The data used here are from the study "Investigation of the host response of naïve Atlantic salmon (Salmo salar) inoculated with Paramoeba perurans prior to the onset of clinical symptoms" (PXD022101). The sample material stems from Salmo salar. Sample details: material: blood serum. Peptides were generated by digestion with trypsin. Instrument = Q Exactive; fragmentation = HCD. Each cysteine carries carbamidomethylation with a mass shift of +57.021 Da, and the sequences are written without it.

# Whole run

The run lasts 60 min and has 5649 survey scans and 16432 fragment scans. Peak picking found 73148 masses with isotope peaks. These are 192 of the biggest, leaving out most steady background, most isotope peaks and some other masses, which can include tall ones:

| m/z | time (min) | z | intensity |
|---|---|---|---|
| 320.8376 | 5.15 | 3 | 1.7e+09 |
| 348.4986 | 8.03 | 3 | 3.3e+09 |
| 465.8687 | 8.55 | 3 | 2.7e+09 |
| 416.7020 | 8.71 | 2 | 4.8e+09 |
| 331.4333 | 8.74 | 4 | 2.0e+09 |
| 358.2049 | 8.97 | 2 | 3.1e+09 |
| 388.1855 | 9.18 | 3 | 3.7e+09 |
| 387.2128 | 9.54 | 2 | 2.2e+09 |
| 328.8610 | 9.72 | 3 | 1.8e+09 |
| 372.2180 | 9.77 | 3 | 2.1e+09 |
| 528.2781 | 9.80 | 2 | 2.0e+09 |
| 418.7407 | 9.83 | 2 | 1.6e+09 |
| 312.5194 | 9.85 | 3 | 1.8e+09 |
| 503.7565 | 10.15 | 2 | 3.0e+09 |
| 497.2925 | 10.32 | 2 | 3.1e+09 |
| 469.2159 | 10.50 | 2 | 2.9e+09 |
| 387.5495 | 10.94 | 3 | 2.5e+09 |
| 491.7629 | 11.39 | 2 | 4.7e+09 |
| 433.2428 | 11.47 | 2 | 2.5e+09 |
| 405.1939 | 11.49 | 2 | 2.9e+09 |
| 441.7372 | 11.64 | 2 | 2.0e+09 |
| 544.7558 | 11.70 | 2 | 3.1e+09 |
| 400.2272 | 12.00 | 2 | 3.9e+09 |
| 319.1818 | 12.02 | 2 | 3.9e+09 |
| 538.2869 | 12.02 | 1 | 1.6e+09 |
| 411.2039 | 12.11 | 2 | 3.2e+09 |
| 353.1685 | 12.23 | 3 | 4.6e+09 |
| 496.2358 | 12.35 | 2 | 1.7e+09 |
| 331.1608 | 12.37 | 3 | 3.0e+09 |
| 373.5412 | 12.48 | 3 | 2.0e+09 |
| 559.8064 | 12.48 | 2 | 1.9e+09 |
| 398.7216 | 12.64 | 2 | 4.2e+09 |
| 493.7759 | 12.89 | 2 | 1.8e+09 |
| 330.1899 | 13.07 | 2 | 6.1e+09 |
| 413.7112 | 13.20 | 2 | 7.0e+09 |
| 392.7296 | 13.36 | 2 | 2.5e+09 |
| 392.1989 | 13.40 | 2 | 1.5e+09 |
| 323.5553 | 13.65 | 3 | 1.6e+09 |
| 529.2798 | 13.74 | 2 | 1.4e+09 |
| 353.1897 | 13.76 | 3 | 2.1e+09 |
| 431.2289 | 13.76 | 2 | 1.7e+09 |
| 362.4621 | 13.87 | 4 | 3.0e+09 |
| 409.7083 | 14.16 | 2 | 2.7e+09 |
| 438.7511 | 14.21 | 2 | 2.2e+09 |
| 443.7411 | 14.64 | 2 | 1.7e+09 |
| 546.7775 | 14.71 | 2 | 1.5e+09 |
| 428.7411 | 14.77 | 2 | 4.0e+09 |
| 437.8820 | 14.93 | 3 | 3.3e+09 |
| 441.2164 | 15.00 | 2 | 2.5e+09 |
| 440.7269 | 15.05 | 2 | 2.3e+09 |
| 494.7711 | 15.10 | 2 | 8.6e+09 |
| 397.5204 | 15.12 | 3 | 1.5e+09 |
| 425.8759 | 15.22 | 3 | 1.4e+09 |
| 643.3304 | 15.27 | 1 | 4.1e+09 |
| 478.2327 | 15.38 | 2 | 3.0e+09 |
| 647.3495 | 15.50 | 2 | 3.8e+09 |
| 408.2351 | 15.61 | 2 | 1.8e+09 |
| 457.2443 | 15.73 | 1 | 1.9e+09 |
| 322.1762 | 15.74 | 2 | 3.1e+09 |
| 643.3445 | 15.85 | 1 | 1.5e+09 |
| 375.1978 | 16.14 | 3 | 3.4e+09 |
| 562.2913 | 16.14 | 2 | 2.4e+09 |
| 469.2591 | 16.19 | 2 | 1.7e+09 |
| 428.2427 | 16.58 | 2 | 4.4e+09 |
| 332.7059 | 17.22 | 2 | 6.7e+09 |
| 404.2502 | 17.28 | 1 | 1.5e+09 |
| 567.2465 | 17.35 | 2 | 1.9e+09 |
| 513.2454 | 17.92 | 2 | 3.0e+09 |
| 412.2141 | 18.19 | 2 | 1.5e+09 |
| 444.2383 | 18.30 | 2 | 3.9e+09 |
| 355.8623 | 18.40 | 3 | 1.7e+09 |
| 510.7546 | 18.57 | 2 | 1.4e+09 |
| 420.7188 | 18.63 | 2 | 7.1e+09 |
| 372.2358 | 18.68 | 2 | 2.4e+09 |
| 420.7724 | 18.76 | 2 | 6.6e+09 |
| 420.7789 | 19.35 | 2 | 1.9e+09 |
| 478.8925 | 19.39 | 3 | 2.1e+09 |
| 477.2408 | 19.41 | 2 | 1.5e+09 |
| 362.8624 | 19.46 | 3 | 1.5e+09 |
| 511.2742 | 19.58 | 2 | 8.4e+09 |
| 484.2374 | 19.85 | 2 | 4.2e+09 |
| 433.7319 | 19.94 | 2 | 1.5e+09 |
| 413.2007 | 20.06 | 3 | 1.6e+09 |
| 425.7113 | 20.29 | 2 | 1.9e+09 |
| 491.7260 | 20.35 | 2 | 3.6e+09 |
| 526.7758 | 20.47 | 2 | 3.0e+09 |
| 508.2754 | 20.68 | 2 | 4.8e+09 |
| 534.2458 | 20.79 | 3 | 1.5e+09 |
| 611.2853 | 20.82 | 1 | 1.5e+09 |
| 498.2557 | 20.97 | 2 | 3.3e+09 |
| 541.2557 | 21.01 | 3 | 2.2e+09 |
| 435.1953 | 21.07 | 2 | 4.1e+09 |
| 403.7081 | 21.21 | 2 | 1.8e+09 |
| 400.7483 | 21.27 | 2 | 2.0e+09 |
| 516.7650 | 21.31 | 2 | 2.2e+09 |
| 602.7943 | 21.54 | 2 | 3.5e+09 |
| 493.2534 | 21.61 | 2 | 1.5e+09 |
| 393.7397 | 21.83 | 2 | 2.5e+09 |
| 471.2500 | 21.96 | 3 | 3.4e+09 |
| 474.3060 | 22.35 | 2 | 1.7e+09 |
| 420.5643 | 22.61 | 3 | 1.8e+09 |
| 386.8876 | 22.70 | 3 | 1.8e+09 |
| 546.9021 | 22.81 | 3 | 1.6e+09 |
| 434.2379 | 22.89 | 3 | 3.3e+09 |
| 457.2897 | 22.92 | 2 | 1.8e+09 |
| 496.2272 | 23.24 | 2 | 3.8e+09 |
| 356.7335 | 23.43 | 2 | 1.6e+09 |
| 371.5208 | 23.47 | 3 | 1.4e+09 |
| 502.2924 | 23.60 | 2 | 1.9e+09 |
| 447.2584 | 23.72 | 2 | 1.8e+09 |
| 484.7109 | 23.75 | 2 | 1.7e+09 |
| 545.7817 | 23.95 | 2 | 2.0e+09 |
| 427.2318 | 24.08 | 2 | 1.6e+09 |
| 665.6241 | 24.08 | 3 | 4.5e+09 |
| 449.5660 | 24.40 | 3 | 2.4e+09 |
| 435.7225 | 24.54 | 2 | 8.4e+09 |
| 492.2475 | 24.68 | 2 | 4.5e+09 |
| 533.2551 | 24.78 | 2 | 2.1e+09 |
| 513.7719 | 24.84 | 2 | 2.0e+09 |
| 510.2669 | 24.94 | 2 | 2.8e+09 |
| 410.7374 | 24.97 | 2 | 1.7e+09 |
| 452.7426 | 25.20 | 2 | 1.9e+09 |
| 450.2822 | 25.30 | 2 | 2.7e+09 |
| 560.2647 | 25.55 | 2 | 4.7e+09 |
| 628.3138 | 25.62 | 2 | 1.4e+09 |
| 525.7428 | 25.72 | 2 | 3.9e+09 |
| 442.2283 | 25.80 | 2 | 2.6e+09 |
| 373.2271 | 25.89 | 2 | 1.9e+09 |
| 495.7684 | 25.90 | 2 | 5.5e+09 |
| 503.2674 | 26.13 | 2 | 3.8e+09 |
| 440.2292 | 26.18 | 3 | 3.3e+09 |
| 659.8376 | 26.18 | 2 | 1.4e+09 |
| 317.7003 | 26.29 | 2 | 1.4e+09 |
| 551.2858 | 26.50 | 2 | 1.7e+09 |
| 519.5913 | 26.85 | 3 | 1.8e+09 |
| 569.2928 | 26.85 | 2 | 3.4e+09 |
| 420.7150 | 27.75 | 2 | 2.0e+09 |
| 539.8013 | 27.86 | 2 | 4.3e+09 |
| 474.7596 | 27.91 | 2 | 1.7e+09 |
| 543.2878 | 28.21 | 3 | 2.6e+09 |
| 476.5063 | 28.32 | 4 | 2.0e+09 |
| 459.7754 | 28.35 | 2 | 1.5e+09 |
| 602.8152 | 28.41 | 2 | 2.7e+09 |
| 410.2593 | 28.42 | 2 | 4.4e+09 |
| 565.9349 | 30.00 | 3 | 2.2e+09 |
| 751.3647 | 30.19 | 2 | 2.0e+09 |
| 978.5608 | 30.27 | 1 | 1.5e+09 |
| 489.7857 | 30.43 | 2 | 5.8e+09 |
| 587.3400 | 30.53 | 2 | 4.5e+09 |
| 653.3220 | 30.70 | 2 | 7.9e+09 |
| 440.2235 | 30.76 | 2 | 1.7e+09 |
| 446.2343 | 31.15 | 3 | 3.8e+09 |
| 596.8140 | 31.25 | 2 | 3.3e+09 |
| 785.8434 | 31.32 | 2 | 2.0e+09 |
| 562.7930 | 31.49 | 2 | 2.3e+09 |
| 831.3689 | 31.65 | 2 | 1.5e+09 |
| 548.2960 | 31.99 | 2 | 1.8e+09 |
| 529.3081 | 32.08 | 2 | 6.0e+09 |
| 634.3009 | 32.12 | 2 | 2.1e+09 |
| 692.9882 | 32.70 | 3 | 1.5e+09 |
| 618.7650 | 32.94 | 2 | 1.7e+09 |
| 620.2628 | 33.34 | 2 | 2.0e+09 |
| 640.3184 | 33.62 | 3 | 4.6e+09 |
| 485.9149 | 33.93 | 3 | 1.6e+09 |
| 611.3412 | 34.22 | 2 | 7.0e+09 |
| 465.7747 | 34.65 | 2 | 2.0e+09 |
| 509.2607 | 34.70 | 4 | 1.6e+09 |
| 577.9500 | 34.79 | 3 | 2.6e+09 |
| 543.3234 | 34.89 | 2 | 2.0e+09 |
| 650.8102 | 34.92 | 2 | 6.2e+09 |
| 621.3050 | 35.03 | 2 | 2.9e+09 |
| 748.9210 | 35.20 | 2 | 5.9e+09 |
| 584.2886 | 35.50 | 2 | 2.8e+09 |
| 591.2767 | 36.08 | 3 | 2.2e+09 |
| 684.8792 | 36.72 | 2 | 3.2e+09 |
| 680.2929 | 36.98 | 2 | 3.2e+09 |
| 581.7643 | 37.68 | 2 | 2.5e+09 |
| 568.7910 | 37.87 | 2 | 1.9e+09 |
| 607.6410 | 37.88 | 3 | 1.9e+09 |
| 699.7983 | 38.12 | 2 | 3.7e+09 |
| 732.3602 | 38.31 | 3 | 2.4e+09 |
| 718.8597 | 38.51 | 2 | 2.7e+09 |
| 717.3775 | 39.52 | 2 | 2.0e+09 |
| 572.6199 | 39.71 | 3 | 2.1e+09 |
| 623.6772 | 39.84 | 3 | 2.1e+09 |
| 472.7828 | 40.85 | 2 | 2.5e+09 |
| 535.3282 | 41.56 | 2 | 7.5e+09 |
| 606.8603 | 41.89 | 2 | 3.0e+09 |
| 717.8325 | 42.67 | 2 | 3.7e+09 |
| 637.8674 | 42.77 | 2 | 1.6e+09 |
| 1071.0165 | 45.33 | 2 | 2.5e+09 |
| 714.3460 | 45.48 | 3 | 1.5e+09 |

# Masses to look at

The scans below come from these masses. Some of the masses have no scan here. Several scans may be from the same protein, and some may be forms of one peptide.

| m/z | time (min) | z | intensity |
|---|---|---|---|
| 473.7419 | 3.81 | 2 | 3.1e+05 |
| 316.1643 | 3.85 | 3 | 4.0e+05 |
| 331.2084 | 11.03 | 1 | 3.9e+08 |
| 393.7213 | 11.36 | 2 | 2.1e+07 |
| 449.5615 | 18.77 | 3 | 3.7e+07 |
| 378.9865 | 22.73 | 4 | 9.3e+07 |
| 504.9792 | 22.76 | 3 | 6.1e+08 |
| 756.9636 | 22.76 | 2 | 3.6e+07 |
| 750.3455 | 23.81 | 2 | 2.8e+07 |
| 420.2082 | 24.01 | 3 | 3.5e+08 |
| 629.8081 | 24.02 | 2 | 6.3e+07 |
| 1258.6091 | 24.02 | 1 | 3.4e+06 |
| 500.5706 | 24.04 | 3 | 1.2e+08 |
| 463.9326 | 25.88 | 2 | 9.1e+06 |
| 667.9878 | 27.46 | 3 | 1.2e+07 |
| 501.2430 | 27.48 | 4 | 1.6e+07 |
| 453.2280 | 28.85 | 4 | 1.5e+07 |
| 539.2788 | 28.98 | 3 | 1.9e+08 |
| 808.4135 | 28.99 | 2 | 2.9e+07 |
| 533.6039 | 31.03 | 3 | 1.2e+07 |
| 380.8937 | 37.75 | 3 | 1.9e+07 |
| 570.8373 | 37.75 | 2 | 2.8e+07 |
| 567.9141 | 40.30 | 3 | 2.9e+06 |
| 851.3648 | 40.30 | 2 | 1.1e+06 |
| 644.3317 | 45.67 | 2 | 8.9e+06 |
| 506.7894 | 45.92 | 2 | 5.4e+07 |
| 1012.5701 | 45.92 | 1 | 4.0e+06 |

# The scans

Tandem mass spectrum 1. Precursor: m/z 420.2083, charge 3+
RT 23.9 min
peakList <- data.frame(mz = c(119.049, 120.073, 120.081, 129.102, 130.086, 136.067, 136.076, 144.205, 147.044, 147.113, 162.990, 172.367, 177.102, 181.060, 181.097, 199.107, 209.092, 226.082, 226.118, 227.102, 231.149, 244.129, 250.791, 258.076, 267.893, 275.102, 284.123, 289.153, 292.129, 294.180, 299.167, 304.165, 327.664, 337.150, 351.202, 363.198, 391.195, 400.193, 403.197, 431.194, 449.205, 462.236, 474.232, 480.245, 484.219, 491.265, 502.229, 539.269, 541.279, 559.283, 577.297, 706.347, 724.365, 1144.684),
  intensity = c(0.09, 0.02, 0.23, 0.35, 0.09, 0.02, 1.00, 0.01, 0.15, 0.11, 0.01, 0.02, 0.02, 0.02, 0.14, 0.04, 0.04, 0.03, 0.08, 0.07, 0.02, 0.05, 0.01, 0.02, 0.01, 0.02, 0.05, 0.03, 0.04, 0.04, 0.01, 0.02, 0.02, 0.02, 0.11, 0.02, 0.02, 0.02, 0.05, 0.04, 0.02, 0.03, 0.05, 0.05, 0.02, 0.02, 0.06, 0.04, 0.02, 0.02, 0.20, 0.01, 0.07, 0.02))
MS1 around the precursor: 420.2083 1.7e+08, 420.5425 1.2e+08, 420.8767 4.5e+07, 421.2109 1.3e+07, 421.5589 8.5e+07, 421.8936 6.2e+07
Ions assigned: {"Imm-F": 120.081, "y1-18": 129.102, "y1-17": 130.086, "Imm-Y": 136.076, "y1": 147.113, "internal PE-28": 199.107, "internal PE-18": 209.092, "internal PE": 227.102, "internal DK": 244.129, "b2-17": 275.102, "internal PEG": 284.123, "y5(2+)": 289.153, "b2": 292.129, "y2": 294.180, "y3": 351.202, "internal DKF": 391.195, "internal FPEG": 431.194, "y4-18": 462.236, "y4": 480.245, "y9-18(2+)": 539.269, "y5-18": 559.283, "y5": 577.297, "y6": 724.365}
Proposed sequence: YQDKFPEGFK
Reliability: 99%
Not ruled out: none found

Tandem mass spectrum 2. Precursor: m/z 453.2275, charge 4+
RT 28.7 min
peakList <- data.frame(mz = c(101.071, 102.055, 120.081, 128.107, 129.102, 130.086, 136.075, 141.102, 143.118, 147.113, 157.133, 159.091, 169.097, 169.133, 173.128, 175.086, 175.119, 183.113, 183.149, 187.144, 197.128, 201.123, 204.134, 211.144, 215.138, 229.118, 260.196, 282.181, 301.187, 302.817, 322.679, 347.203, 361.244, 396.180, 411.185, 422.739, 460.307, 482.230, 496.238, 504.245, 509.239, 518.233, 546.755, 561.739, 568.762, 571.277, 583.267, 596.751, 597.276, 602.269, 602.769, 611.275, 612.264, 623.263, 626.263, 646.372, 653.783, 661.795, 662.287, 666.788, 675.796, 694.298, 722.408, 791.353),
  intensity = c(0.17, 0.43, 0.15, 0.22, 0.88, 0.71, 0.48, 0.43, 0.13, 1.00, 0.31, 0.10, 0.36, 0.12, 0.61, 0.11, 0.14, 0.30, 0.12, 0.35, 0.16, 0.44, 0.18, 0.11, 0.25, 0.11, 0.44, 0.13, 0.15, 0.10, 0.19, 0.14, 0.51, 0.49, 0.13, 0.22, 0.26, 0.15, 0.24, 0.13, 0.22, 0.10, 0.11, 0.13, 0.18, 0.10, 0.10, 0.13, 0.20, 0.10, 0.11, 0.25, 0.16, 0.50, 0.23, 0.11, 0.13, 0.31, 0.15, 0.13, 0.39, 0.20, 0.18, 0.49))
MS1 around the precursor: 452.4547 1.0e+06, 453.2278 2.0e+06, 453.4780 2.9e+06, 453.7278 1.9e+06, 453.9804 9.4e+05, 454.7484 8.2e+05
Ions assigned: none
Proposed sequence: unassigned

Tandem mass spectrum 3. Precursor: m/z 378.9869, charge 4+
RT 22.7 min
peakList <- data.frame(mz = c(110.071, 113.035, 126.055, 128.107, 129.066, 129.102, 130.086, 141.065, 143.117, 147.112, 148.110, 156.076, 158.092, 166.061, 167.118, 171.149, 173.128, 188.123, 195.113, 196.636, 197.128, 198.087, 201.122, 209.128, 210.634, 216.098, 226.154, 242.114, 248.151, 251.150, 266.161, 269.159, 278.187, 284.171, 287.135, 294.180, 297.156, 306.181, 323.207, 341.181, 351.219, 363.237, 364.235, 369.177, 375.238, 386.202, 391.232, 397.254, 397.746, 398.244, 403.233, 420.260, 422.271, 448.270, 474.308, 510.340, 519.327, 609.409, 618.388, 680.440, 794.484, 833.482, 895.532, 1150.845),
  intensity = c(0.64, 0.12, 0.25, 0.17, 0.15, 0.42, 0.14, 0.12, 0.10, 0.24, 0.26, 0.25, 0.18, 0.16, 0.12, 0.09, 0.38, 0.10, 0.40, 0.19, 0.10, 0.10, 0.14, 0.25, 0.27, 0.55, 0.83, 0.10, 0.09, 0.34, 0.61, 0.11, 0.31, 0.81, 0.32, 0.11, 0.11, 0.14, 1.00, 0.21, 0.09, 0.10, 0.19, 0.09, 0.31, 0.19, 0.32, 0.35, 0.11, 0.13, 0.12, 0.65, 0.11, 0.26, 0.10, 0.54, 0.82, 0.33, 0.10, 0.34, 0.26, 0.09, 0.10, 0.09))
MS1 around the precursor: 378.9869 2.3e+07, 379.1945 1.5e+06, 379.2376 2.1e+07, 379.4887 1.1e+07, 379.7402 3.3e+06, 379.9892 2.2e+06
Ions assigned: {"Imm-H": 110.071, "y1-18": 129.102, "y1-17": 130.086, "y1": 147.112, "internal PP-28": 167.118, "internal VT-28": 173.128, "internal PP": 195.113, "internal PV": 197.128, "internal TN-18": 198.087, "internal VT": 201.122, "b2-17": 209.128, "b4(2+)": 210.634, "internal TN": 216.098, "b2": 226.154, "internal IH": 251.150, "y2-18": 266.161, "y2": 284.171, "internal TNA": 287.135, "internal PPV": 294.180, "b3-17": 306.181, "b3": 323.207, "b7-18(2+)": 351.219, "internal IIH": 364.235, "internal VTNA": 386.202, "internal PPPV": 391.232, "y3": 397.254, "y7(2+)": 397.746, "b4-17": 403.233, "b4": 420.260, "y8(2+)": 448.270, "y4": 510.340, "b5": 519.327, "y5": 609.409, "y6": 680.440, "y7": 794.484, "b8": 833.482, "y8": 895.532}
Proposed sequence: KPPPVVTNAVIIHK
Reliability: 99%
Not ruled out: none found

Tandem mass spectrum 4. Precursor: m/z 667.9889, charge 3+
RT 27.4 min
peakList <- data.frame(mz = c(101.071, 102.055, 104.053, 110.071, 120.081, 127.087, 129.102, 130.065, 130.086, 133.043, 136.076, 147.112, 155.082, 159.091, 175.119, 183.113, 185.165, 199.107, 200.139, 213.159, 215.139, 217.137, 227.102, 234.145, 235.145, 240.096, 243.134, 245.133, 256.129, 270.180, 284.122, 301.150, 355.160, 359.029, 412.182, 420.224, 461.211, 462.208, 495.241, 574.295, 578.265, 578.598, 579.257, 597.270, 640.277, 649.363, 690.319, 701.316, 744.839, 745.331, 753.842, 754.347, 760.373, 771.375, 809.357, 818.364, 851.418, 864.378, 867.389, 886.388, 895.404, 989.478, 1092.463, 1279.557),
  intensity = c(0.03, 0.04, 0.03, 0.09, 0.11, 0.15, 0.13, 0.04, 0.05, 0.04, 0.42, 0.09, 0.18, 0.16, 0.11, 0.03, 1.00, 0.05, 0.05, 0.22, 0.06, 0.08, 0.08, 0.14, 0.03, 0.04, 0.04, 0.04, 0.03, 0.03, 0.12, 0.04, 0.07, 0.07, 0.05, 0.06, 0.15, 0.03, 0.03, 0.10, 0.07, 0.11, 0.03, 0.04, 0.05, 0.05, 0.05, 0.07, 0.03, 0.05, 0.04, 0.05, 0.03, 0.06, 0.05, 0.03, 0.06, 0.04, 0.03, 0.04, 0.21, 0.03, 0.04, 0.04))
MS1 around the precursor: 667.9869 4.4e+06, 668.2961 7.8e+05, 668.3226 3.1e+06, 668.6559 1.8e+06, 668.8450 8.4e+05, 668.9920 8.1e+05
Ions assigned: {"Imm-Q": 101.071, "Imm-E": 102.055, "Imm-M": 104.053, "Imm-H": 110.071, "internal GP-28": 127.087, "y1-18": 129.102, "y1-17": 130.086, "Imm-C(cam)": 133.043, "y1": 147.112, "internal GP": 155.082, "Imm-W": 159.091, "a2": 185.165, "internal PE-28": 199.107, "b2": 213.159, "internal PE": 227.102, "y2": 234.145, "b3": 270.180, "internal GPE": 284.122, "internal PEQ": 355.160, "internal GPEQ": 412.182, "y3": 420.224, "y14(3+)": 578.265, "y14(3+) isotope": 578.598, "y15(3+)": 597.270, "y10(2+)": 640.277, "y5": 649.363, "y12-18(2+)": 744.839, "y12-17(2+)": 745.331, "y12(2+)": 753.842, "y12(2+) isotope": 754.347, "y13-18(2+)": 809.357, "y13(2+)": 818.364, "y7": 851.418, "y15-18(2+)": 886.388, "y15(2+)": 895.404, "y10": 1279.557}
Proposed sequence: LVGPEQVMCHSDKTWSK
Reliability: 99%
Not ruled out: none found

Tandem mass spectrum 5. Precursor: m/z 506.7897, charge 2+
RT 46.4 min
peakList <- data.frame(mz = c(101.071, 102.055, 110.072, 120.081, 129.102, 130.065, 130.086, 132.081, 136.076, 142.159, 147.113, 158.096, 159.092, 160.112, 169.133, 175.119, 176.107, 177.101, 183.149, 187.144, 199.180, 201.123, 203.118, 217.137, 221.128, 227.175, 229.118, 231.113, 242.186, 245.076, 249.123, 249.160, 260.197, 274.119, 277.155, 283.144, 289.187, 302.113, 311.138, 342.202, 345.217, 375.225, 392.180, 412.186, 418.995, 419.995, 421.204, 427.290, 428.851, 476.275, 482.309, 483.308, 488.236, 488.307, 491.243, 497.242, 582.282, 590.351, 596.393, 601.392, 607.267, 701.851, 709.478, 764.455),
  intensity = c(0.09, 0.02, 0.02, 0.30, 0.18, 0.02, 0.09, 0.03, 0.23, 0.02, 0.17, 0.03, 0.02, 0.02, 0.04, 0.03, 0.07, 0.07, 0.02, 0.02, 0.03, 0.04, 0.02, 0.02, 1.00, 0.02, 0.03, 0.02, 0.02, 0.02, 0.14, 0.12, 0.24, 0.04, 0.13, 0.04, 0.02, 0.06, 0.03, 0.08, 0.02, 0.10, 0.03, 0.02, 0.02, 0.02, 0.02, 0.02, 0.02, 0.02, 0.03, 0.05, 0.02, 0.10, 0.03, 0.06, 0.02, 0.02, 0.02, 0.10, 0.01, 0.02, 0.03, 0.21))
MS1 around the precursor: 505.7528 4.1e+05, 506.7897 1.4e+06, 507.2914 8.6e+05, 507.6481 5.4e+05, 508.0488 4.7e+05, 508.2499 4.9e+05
Ions assigned: {"Imm-F": 120.081, "y1-18": 129.102, "y1-17": 130.086, "Imm-Y": 136.076, "y1": 147.113, "internal LL-28": 199.180, "internal LD-28": 201.123, "a2": 221.128, "internal LL": 227.175, "internal LD": 229.118, "b2-18": 231.113, "y2-18": 242.186, "b2": 249.123, "internal YL-28": 249.160, "y2": 260.197, "internal YL": 277.155, "internal FY-28": 283.144, "internal FY": 311.138, "internal LLD": 342.202, "y3": 375.225, "b3": 412.186, "y4": 488.307, "y5": 601.392, "y6": 764.455}
Proposed sequence: TFYLLDLK
Reliability: 99%
Not ruled out: none found

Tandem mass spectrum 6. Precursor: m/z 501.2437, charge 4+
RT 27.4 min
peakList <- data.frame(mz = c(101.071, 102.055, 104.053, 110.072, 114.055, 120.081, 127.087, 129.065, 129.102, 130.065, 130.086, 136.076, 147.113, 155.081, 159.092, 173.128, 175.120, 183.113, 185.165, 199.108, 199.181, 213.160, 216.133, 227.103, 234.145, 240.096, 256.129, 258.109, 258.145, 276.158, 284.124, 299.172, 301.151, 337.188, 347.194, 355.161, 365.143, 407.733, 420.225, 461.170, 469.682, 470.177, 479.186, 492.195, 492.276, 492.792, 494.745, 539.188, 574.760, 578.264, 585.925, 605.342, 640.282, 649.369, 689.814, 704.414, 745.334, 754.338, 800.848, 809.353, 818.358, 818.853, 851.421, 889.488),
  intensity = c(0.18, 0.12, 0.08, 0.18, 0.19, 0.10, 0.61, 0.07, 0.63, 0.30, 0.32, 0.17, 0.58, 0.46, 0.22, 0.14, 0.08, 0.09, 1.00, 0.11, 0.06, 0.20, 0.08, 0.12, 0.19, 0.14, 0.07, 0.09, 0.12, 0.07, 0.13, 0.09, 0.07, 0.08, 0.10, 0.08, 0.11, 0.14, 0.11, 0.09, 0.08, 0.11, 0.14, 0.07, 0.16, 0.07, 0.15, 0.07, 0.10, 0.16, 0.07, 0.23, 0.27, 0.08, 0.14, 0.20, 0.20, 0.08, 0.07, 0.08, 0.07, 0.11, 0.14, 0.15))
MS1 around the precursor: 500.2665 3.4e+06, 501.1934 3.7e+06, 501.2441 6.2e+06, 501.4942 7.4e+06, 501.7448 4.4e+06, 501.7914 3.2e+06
The same neutral mass as scan 4, at another charge and at about the same time. The peaks in common include scan 4's y1, y2, y3, y5, y7, y10(2+), y13(2+) and y14(3+).
Ions assigned: {"Imm-Q": 101.071, "Imm-E": 102.055, "Imm-M": 104.053, "Imm-H": 110.072, "internal GP-28": 127.087, "y1-18": 129.102, "y1-17": 130.086, "y1": 147.113, "internal GP": 155.081, "Imm-W": 159.092, "a2": 185.165, "internal PE-28": 199.108, "b2": 213.160, "y2-18": 216.133, "internal PE": 227.103, "y2": 234.145, "internal EQ-18": 240.096, "internal EQ": 258.109, "internal GPE": 284.124, "internal PEQ": 355.161, "y3": 420.225, "y8(2+)": 494.745, "y9(2+)": 574.760, "y14(3+)": 578.264, "y10(2+)": 640.282, "y5": 649.369, "y11(2+)": 689.814, "y12-17(2+)": 745.334, "y13-18(2+)": 809.353, "y13(2+)": 818.358, "y13(2+) isotope": 818.853, "y7": 851.421}
Proposed sequence: LVGPEQVMCHSDKTWSK
Reliability: 99%
Not ruled out: none found

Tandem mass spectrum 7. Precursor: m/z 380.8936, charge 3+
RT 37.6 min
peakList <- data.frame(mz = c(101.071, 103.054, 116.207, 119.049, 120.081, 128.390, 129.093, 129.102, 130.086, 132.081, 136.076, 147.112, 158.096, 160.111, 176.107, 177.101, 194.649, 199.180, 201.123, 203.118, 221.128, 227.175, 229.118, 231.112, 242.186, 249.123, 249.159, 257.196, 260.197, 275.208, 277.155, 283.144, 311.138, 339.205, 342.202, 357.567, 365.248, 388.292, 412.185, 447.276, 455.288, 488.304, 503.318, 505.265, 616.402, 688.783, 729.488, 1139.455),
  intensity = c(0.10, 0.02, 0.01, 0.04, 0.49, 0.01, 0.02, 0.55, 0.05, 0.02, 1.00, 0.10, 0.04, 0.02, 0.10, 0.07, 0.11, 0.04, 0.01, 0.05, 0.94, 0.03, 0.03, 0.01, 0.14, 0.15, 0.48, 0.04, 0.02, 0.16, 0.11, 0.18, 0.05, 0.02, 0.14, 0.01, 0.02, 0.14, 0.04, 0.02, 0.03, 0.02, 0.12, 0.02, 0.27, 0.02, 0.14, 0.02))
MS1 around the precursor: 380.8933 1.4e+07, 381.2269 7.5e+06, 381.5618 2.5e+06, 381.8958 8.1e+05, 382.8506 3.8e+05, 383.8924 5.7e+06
Relative to scan 5, this peptide measures about 128.09 Da heavier. Recurring here: scan 5's b2, b3 and y1. Moved by the same mass: that scan's y2 to 388.292 (y3 here), y3 to 503.318 (y4 here), y4 to 616.402 (y5 here), y5 to 729.488 (y6 here).
Ions assigned: {"Imm-F": 120.081, "y1-18": 129.102, "y1-17": 130.086, "Imm-Y": 136.076, "y1": 147.112, "y3(2+)": 194.649, "internal LL-28": 199.180, "internal LD-28": 201.123, "a2": 221.128, "internal LL": 227.175, "internal LD": 229.118, "b2-18": 231.112, "internal LK": 242.186, "b2": 249.123, "internal YL-28": 249.159, "y2-18": 257.196, "y2": 275.208, "internal YL": 277.155, "internal FY-28": 283.144, "internal FY": 311.138, "internal LLD": 342.202, "y6(2+)": 365.248, "y3": 388.292, "b3": 412.185, "internal LLDL": 455.288, "y4": 503.318, "internal YLLD": 505.265, "y5": 616.402, "y6": 729.488}
Proposed sequence: TFYLLDLKK
Reliability: 99%
Not ruled out: none found

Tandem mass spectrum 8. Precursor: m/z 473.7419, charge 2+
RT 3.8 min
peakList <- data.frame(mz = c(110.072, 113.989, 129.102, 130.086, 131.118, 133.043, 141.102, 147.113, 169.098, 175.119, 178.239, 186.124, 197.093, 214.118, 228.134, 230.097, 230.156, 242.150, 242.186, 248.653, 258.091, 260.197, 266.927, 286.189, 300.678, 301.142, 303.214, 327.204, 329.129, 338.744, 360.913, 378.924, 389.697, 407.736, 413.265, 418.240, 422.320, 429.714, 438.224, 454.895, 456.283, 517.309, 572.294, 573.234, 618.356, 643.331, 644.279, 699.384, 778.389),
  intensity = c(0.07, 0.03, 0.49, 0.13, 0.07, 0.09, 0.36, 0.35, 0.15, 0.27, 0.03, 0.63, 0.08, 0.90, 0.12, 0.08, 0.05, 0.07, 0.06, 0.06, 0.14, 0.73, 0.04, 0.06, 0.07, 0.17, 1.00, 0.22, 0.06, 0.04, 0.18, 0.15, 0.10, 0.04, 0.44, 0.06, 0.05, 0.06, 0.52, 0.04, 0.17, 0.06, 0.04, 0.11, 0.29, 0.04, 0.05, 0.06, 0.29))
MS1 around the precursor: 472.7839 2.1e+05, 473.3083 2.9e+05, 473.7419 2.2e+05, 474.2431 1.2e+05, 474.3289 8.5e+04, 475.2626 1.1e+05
Ions assigned: {"Imm-C(cam)": 133.043, "a2": 141.102, "b2": 169.098, "y1": 175.119, "y2-17": 286.189, "y5-18(2+)": 300.678, "y2": 303.214, "b3": 329.129, "y6(2+)": 389.697, "y3": 418.240, "y7-17(2+)": 429.714, "y7(2+)": 438.224, "y4": 517.309, "internal PCTVD": 573.234, "y5": 618.356, "y6": 778.389}
Proposed sequence: APCTVDKR
Reliability: 99%
Not ruled out: none found

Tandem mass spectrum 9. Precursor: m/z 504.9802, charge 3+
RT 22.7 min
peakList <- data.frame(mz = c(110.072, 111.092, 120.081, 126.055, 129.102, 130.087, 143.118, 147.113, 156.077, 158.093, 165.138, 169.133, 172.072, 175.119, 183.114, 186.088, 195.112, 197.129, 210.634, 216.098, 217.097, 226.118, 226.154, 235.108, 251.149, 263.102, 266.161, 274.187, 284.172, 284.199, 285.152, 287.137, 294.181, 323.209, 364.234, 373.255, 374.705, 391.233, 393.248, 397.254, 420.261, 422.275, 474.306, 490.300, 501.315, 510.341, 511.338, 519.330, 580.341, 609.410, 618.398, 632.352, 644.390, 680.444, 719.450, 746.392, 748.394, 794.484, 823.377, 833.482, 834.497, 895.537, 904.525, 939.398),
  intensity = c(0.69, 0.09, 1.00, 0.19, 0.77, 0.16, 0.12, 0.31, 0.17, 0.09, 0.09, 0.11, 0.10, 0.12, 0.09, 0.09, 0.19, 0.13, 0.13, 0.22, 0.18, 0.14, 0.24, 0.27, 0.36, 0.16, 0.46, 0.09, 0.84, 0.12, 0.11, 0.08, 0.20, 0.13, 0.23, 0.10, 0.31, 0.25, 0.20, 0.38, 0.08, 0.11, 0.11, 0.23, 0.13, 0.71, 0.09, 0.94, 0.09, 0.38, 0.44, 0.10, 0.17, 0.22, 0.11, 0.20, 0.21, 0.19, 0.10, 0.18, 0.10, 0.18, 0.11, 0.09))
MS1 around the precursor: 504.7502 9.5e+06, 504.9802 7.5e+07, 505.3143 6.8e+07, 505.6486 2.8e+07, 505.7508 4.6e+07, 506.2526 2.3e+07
The same neutral mass as scan 3, at another charge and at about the same time. Shared peaks include that scan's y1, y2, y3, y4, y5, y6, y7 and y8.
Ions assigned: {"Imm-H": 110.072, "y1-18": 129.102, "y1-17": 130.087, "y1": 147.113, "internal NA-28": 158.093, "internal PV-28": 169.133, "internal NA": 186.088, "internal PP": 195.112, "internal PV": 197.129, "b4(2+)": 210.634, "internal TN": 216.098, "b2": 226.154, "internal IH": 251.149, "y2-18": 266.161, "y2": 284.172, "internal AVI": 284.199, "internal TNA": 287.137, "internal PPV": 294.181, "b3": 323.209, "internal IIH": 364.234, "internal PPPV": 391.233, "internal PPVV": 393.248, "y3": 397.254, "b4": 420.261, "internal PPPVV": 490.300, "b5-18": 501.315, "y4": 510.341, "b5": 519.330, "y5": 609.410, "b6": 618.398, "y12(2+)": 644.390, "y6": 680.444, "b7": 719.450, "y7": 794.484, "b8": 833.482, "y8": 895.537, "b9": 904.525}
Proposed sequence: KPPPVVTNAVIIHK
Reliability: 99%
Not ruled out: none found

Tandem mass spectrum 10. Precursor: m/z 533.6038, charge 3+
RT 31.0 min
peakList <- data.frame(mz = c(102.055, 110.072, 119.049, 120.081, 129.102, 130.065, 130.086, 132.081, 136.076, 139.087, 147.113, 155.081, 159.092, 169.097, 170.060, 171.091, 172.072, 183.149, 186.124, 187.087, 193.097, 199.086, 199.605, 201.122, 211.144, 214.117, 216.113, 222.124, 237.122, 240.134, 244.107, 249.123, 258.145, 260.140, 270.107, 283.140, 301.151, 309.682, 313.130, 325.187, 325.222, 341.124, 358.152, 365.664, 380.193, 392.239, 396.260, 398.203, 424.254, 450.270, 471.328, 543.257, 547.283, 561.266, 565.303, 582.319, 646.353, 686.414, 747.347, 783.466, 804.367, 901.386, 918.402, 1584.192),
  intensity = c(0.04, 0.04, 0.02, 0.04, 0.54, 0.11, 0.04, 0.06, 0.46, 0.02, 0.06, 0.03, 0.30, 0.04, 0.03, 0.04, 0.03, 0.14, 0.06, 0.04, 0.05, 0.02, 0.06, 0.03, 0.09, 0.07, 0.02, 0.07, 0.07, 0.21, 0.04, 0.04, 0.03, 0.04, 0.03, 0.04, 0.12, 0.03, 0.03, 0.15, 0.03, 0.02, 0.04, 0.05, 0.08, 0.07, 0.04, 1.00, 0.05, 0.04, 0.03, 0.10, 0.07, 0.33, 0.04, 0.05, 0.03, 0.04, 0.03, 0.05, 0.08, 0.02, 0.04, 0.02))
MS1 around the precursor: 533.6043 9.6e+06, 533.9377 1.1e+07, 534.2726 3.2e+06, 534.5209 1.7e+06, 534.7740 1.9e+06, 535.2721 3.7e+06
Ions assigned: {"a1": 102.055, "y1-18": 129.102, "y1-17": 130.086, "Imm-Y": 136.076, "y1": 147.113, "Imm-W": 159.092, "b3-18(2+)": 169.097, "internal NG": 172.072, "internal PL-28": 183.149, "y2-18": 186.124, "y4(2+)": 199.605, "internal PL": 211.144, "internal NV": 214.117, "internal GW-28": 216.113, "b2-18": 240.134, "internal GW": 244.107, "b2": 258.145, "y3-18": 283.140, "y3": 301.151, "internal PLN": 325.187, "internal NGW": 358.152, "y6-17(2+)": 365.664, "y4-18": 380.193, "y4": 398.203, "internal PLNV": 424.254, "b4-18": 450.270, "y5": 561.266, "b5-17": 565.303, "b5": 582.319, "y6": 747.347, "y7": 804.367, "y8-17": 901.386, "y8": 918.402}
Proposed sequence: EKPLNVNGWYPN[Ammonia-loss]GK
Reliability: 75%
Not ruled out: none found

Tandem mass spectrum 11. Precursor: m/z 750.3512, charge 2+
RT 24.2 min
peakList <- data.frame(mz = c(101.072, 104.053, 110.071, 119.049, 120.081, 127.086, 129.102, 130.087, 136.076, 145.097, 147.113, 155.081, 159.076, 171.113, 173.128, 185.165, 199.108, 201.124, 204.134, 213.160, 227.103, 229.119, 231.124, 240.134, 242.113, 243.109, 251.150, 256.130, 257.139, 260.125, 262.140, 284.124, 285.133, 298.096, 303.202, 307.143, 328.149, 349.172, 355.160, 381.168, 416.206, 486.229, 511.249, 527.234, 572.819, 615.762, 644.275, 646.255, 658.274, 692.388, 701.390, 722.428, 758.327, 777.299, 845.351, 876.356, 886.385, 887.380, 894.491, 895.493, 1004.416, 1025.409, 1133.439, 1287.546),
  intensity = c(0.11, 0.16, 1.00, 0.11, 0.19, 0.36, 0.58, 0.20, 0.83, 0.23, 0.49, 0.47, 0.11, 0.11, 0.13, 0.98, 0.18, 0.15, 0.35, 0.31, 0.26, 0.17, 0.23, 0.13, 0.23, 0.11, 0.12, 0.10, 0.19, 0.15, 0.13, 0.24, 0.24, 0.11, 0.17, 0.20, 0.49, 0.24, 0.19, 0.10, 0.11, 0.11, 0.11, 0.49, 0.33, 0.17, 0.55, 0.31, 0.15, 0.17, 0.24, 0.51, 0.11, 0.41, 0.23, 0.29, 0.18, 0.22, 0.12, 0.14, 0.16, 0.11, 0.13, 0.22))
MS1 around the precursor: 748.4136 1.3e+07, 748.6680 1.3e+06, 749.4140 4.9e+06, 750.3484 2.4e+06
Against scan 4, this peptide measures about 502.26 Da lighter. The peaks in common include that scan's b2 and y1. Moved by the same mass, divided by the ion's charge: scan 4's y10 to 777.299 (y6 here), y15(2+) to 644.275 (y11(2+) here).
Ions assigned: {"Imm-Q": 101.072, "Imm-M": 104.053, "Imm-H": 110.071, "y1-18": 129.102, "y1-17": 130.087, "y1": 147.113, "a2": 185.165, "b2": 213.160, "y2": 262.140, "internal GPE": 284.124, "y3": 349.172, "internal PEQ": 355.160, "y4": 486.229, "y10(2+)": 615.762, "y11(2+)": 644.275, "y5": 646.255, "y6": 777.299, "y7": 876.356, "y8": 1004.416, "y11": 1287.546}
Proposed sequence: LVGPEQVMCHSDK
Reliability: 99%
Not ruled out: none found

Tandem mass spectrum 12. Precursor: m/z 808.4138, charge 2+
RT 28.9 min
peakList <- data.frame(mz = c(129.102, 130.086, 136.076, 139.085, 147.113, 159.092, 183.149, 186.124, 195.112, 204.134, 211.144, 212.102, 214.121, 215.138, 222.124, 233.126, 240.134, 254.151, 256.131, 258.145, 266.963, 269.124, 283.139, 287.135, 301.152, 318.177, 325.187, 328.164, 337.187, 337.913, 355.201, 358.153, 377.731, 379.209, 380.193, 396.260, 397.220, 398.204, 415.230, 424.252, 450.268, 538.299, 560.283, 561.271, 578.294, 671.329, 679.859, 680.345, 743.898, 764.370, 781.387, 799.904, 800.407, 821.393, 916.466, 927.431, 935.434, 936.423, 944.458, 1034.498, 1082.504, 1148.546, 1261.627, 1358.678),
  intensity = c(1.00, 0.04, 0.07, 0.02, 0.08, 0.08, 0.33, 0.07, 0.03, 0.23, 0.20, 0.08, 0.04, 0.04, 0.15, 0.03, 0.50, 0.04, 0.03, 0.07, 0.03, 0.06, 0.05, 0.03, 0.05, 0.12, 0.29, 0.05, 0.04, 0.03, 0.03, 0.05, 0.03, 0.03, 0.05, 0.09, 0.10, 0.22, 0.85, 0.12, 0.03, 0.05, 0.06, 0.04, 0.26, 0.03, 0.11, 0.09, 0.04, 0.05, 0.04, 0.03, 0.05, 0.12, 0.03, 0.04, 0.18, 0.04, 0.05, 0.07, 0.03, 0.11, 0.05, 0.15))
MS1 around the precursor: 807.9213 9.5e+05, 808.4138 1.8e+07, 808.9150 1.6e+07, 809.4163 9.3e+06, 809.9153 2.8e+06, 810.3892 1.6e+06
Ions assigned: {"y1-18": 129.102, "y1-17": 130.086, "Imm-Y": 136.076, "y1": 147.113, "Imm-W": 159.092, "internal PL-28": 183.149, "y2-18": 186.124, "y2": 204.134, "internal PL": 211.144, "internal PN": 212.102, "b2-18": 240.134, "b2": 258.145, "internal PNG": 269.124, "y3-17": 301.152, "y3": 318.177, "internal PLN": 325.187, "internal NVN": 328.164, "b3-18": 337.187, "b3": 355.201, "internal NGW": 358.153, "y4-18": 397.220, "y4-17": 398.204, "y4": 415.230, "internal PLNV": 424.252, "b4-18": 450.268, "internal PLNVN": 538.299, "y5-17": 561.271, "y5": 578.294, "y12-17(2+)": 671.329, "y13(2+)": 743.898, "y6": 764.370, "parent-17(2+)": 799.904, "parent-17(2+) isotope": 800.407, "y7": 821.393, "y8": 935.434, "y9": 1034.498, "y10": 1148.546, "y11": 1261.627, "y12": 1358.678}
Proposed sequence: EKPLNVNGWYPNGK
Reliability: 99%
Not ruled out: none found

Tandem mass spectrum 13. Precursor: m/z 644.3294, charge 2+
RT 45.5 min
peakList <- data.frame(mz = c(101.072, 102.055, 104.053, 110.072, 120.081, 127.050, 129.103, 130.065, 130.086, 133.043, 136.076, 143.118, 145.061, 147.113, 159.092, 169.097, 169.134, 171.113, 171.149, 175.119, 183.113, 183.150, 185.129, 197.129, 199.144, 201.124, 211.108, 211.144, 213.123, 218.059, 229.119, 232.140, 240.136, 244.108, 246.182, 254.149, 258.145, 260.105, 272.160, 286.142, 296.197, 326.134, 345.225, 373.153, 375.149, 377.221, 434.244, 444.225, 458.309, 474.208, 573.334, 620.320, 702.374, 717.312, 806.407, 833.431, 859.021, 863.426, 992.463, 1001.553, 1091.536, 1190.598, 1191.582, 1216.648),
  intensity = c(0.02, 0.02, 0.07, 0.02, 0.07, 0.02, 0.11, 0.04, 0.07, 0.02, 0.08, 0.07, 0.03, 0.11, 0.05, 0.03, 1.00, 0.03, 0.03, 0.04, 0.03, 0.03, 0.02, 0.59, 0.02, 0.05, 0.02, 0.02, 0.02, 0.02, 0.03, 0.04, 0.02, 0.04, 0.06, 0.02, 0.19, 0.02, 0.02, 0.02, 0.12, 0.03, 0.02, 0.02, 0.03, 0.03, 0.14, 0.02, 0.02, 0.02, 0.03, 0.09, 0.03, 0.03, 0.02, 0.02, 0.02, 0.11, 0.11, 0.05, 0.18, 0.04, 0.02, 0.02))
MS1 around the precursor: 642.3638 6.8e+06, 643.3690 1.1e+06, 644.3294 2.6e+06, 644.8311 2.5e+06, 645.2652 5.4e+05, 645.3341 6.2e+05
Ions assigned: {"Imm-E": 102.055, "Imm-M": 104.053, "y1-18": 129.103, "y1-17": 130.086, "y1": 147.113, "Imm-W": 159.092, "a2": 169.134, "internal VV-28": 171.149, "b2": 197.129, "internal VV": 199.144, "internal VE-28": 201.124, "internal VE-18": 211.108, "internal VE": 229.119, "internal GW": 244.108, "y2": 246.182, "internal VEG": 286.142, "b3": 296.197, "internal EGW": 373.153, "internal WGM": 375.149, "y3": 377.221, "y4": 434.244, "y5": 620.320, "y6": 806.407, "y7": 863.426, "y8": 992.463, "y9": 1091.536, "y10": 1190.598}
Proposed sequence: PVVEGWWGMVK
Reliability: 99%
Not ruled out: none found

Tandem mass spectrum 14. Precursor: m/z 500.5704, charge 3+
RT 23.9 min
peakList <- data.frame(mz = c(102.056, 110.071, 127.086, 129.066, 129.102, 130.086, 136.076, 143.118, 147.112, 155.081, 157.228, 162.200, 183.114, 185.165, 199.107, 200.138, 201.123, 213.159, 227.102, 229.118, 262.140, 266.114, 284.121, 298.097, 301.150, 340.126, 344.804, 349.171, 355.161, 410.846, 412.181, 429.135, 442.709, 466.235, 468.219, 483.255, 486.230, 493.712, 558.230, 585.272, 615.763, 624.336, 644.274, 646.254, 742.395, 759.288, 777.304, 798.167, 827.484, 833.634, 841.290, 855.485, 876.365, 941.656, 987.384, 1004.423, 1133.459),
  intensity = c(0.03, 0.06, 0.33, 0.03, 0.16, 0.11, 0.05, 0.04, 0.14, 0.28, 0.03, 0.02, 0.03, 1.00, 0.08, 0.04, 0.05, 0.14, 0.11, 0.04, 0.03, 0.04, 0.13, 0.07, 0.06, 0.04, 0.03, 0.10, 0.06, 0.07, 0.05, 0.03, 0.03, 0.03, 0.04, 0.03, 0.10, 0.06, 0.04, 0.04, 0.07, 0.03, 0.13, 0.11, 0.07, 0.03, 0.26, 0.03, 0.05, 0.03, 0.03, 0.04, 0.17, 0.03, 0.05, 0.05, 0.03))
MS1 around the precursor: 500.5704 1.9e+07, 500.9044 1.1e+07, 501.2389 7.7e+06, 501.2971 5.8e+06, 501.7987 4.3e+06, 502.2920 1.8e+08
The same neutral mass as scan 11, in a different charge state and at about the same time. Shared peaks include scan 11's y3, y4, y5, y6, y7, y8, y10(2+) and y11(2+).
Ions assigned: {"Imm-E": 102.056, "Imm-H": 110.071, "internal GP-28": 127.086, "y1-18": 129.102, "y1-17": 130.086, "y1": 147.112, "internal GP": 155.081, "a2": 185.165, "internal PE-28": 199.107, "b2": 213.159, "internal PE": 227.102, "y2": 262.140, "internal GPE-18": 266.114, "internal GPE": 284.121, "internal CH": 298.097, "internal HSD": 340.126, "y3": 349.171, "internal PEQ": 355.161, "y10(3+)": 410.846, "internal GPEQ": 412.181, "internal MCH": 429.135, "y4-18": 468.219, "y4": 486.230, "y8-18(2+)": 493.712, "y9-18(2+)": 558.230, "internal PEQVM": 585.272, "y10(2+)": 615.763, "b6": 624.336, "y11(2+)": 644.274, "y5": 646.254, "y6-18": 759.288, "y6": 777.304, "y7": 876.365, "y8-17": 987.384, "y8": 1004.423, "y9": 1133.459}
Proposed sequence: LVGPEQVMCHSDK
Reliability: 99%
Not ruled out: none found

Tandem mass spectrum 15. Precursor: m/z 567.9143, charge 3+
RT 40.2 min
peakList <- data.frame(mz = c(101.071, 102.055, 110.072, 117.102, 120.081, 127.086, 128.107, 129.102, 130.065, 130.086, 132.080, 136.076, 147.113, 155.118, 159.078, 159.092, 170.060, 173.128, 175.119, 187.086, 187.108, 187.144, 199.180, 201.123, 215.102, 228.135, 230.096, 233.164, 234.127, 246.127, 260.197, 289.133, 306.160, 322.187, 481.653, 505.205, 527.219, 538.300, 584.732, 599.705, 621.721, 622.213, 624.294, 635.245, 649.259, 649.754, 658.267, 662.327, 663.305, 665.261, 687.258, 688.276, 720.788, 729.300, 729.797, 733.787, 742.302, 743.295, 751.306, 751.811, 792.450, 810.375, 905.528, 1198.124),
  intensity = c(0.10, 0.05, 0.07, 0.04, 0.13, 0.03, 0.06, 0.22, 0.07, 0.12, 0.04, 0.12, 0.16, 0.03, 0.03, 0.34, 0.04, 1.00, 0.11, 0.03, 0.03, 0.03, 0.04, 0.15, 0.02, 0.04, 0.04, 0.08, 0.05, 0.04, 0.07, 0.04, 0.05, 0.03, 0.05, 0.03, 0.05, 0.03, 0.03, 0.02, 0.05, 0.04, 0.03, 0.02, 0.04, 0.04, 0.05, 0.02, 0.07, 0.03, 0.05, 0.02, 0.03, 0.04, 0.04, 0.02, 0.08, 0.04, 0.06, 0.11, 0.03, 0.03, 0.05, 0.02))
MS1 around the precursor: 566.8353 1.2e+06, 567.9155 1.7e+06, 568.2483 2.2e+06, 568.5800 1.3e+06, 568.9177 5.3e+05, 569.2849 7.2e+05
Ions assigned: {"Imm-E": 102.055, "Imm-H": 110.072, "Imm-F": 120.081, "y1-18": 129.102, "y1-17": 130.086, "y1": 147.113, "Imm-W": 159.092, "a2": 173.128, "b2": 201.123, "y2": 260.197, "y8(2+)": 527.219, "y9(2+)": 584.732, "y10-18(2+)": 649.259, "y10-17(2+)": 649.754, "y10(2+)": 658.267, "y11-18(2+)": 742.302, "y11(2+)": 751.306, "y11(2+) isotope": 751.811}
Proposed sequence: TVWFDCDLTHEIK, carrying a calcium ion in place of two protons (+37.947 Da) at an undetermined site
Reliability: 90%
Not ruled out: none found

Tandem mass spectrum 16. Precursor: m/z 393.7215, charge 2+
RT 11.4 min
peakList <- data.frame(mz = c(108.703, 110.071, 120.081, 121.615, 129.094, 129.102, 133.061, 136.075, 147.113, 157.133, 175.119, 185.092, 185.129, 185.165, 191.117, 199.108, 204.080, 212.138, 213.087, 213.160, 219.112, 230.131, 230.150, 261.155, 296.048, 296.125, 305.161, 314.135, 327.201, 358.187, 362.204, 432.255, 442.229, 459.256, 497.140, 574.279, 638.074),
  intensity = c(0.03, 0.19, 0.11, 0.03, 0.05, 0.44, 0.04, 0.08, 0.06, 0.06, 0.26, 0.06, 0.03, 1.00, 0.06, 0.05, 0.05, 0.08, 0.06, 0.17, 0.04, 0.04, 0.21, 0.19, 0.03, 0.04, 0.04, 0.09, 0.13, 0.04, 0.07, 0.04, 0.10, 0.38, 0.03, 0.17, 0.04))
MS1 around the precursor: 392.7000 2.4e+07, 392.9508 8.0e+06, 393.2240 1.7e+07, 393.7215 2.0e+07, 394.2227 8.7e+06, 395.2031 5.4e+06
Ions assigned: {"y1": 133.061, "internal DP-28": 185.092, "a2": 185.165, "internal PT": 199.108, "internal TK-18": 212.138, "internal DP": 213.087, "b2": 213.160, "y4(2+)": 230.131, "internal TK": 230.150, "y2": 261.155, "internal DPT-18": 296.125, "internal DPT": 314.135, "internal PTK": 327.201, "y3": 362.204, "y4-17": 442.229, "y4": 459.256, "y5": 574.279}
Proposed sequence: VIDPTKN
Reliability: 95%
Not ruled out: none found

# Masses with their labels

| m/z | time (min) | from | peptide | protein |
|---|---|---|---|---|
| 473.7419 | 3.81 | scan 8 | APCTVDKR | Complement factor H-like (A0ABM3EHC4) |
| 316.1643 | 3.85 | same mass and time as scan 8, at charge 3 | APCTVDKR | Complement factor H-like (A0ABM3EHC4) |
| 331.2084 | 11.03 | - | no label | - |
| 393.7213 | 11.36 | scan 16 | VIDPTKN | serpina10b |
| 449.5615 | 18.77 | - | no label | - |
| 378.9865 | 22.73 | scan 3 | KPPPVVTNAVIIHK | Complement factor H-like (A0ABM3EHC4) |
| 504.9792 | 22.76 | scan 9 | KPPPVVTNAVIIHK | Complement factor H-like (A0ABM3EHC4) |
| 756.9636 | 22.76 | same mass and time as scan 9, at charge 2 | KPPPVVTNAVIIHK | Complement factor H-like (A0ABM3EHC4) |
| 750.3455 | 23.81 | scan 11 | LVGPEQVMCHSDK | Complement factor H-like (A0ABM3EHC4) |
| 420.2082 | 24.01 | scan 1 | YQDKFPEGFK | Complement factor H-like (A0ABM3EHC4) |
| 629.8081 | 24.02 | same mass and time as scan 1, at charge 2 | YQDKFPEGFK | Complement factor H-like (A0ABM3EHC4) |
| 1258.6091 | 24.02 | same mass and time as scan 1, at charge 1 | YQDKFPEGFK | Complement factor H-like (A0ABM3EHC4) |
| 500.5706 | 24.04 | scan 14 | LVGPEQVMCHSDK | Complement factor H-like (A0ABM3EHC4) |
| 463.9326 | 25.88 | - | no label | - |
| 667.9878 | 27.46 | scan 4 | LVGPEQVMCHSDKTWSK | Complement factor H-like (A0ABM3EHC4) |
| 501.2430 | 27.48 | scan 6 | LVGPEQVMCHSDKTWSK | Complement factor H-like (A0ABM3EHC4) |
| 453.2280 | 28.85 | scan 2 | no label | - |
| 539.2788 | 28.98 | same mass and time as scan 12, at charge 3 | EKPLNVNGWYPNGK | Complement factor H-like (A0ABM3EHC4) |
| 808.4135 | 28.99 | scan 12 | EKPLNVNGWYPNGK | Complement factor H-like (A0ABM3EHC4) |
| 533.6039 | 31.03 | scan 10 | EKPLNVNGWYPN[Ammonia-loss]GK (uncertain) | Complement factor H-like (A0ABM3EHC4), if the peptide is right |
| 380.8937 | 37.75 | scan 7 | TFYLLDLKK | Complement factor H-like (A0ABM3EHC4) |
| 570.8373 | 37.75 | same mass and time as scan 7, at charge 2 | TFYLLDLKK | Complement factor H-like (A0ABM3EHC4) |
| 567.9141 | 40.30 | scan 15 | TVWFDCDLTHEIK and a calcium ion in place of two protons (+37.947 Da), position not fixed by the fragments | Complement factor H-like (A0ABM3EHC4) |
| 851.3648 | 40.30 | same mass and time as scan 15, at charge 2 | TVWFDCDLTHEIK with a calcium ion in place of two protons (+37.947 Da); the site is not settled | Complement factor H-like (A0ABM3EHC4) |
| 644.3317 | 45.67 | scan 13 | PVVEGWWGMVK | Complement factor H-like (A0ABM3EHC4) |
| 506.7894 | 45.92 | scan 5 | TFYLLDLK | Complement factor H-like (A0ABM3EHC4) |
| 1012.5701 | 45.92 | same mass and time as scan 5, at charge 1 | TFYLLDLK | Complement factor H-like (A0ABM3EHC4) |

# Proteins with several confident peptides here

- Scans 1, 3, 4, 5, 6, 7, 8, 9, 11, 12, 13, 14 and 15: 10 peptides of Complement factor H-like (LOC106598656, A0ABM3EHC4). These scans cover residues 69-79, 107-133, 160-183, 1258-1274 and 1280-1296 of its 1299 residues. Scan 10 may belong here too.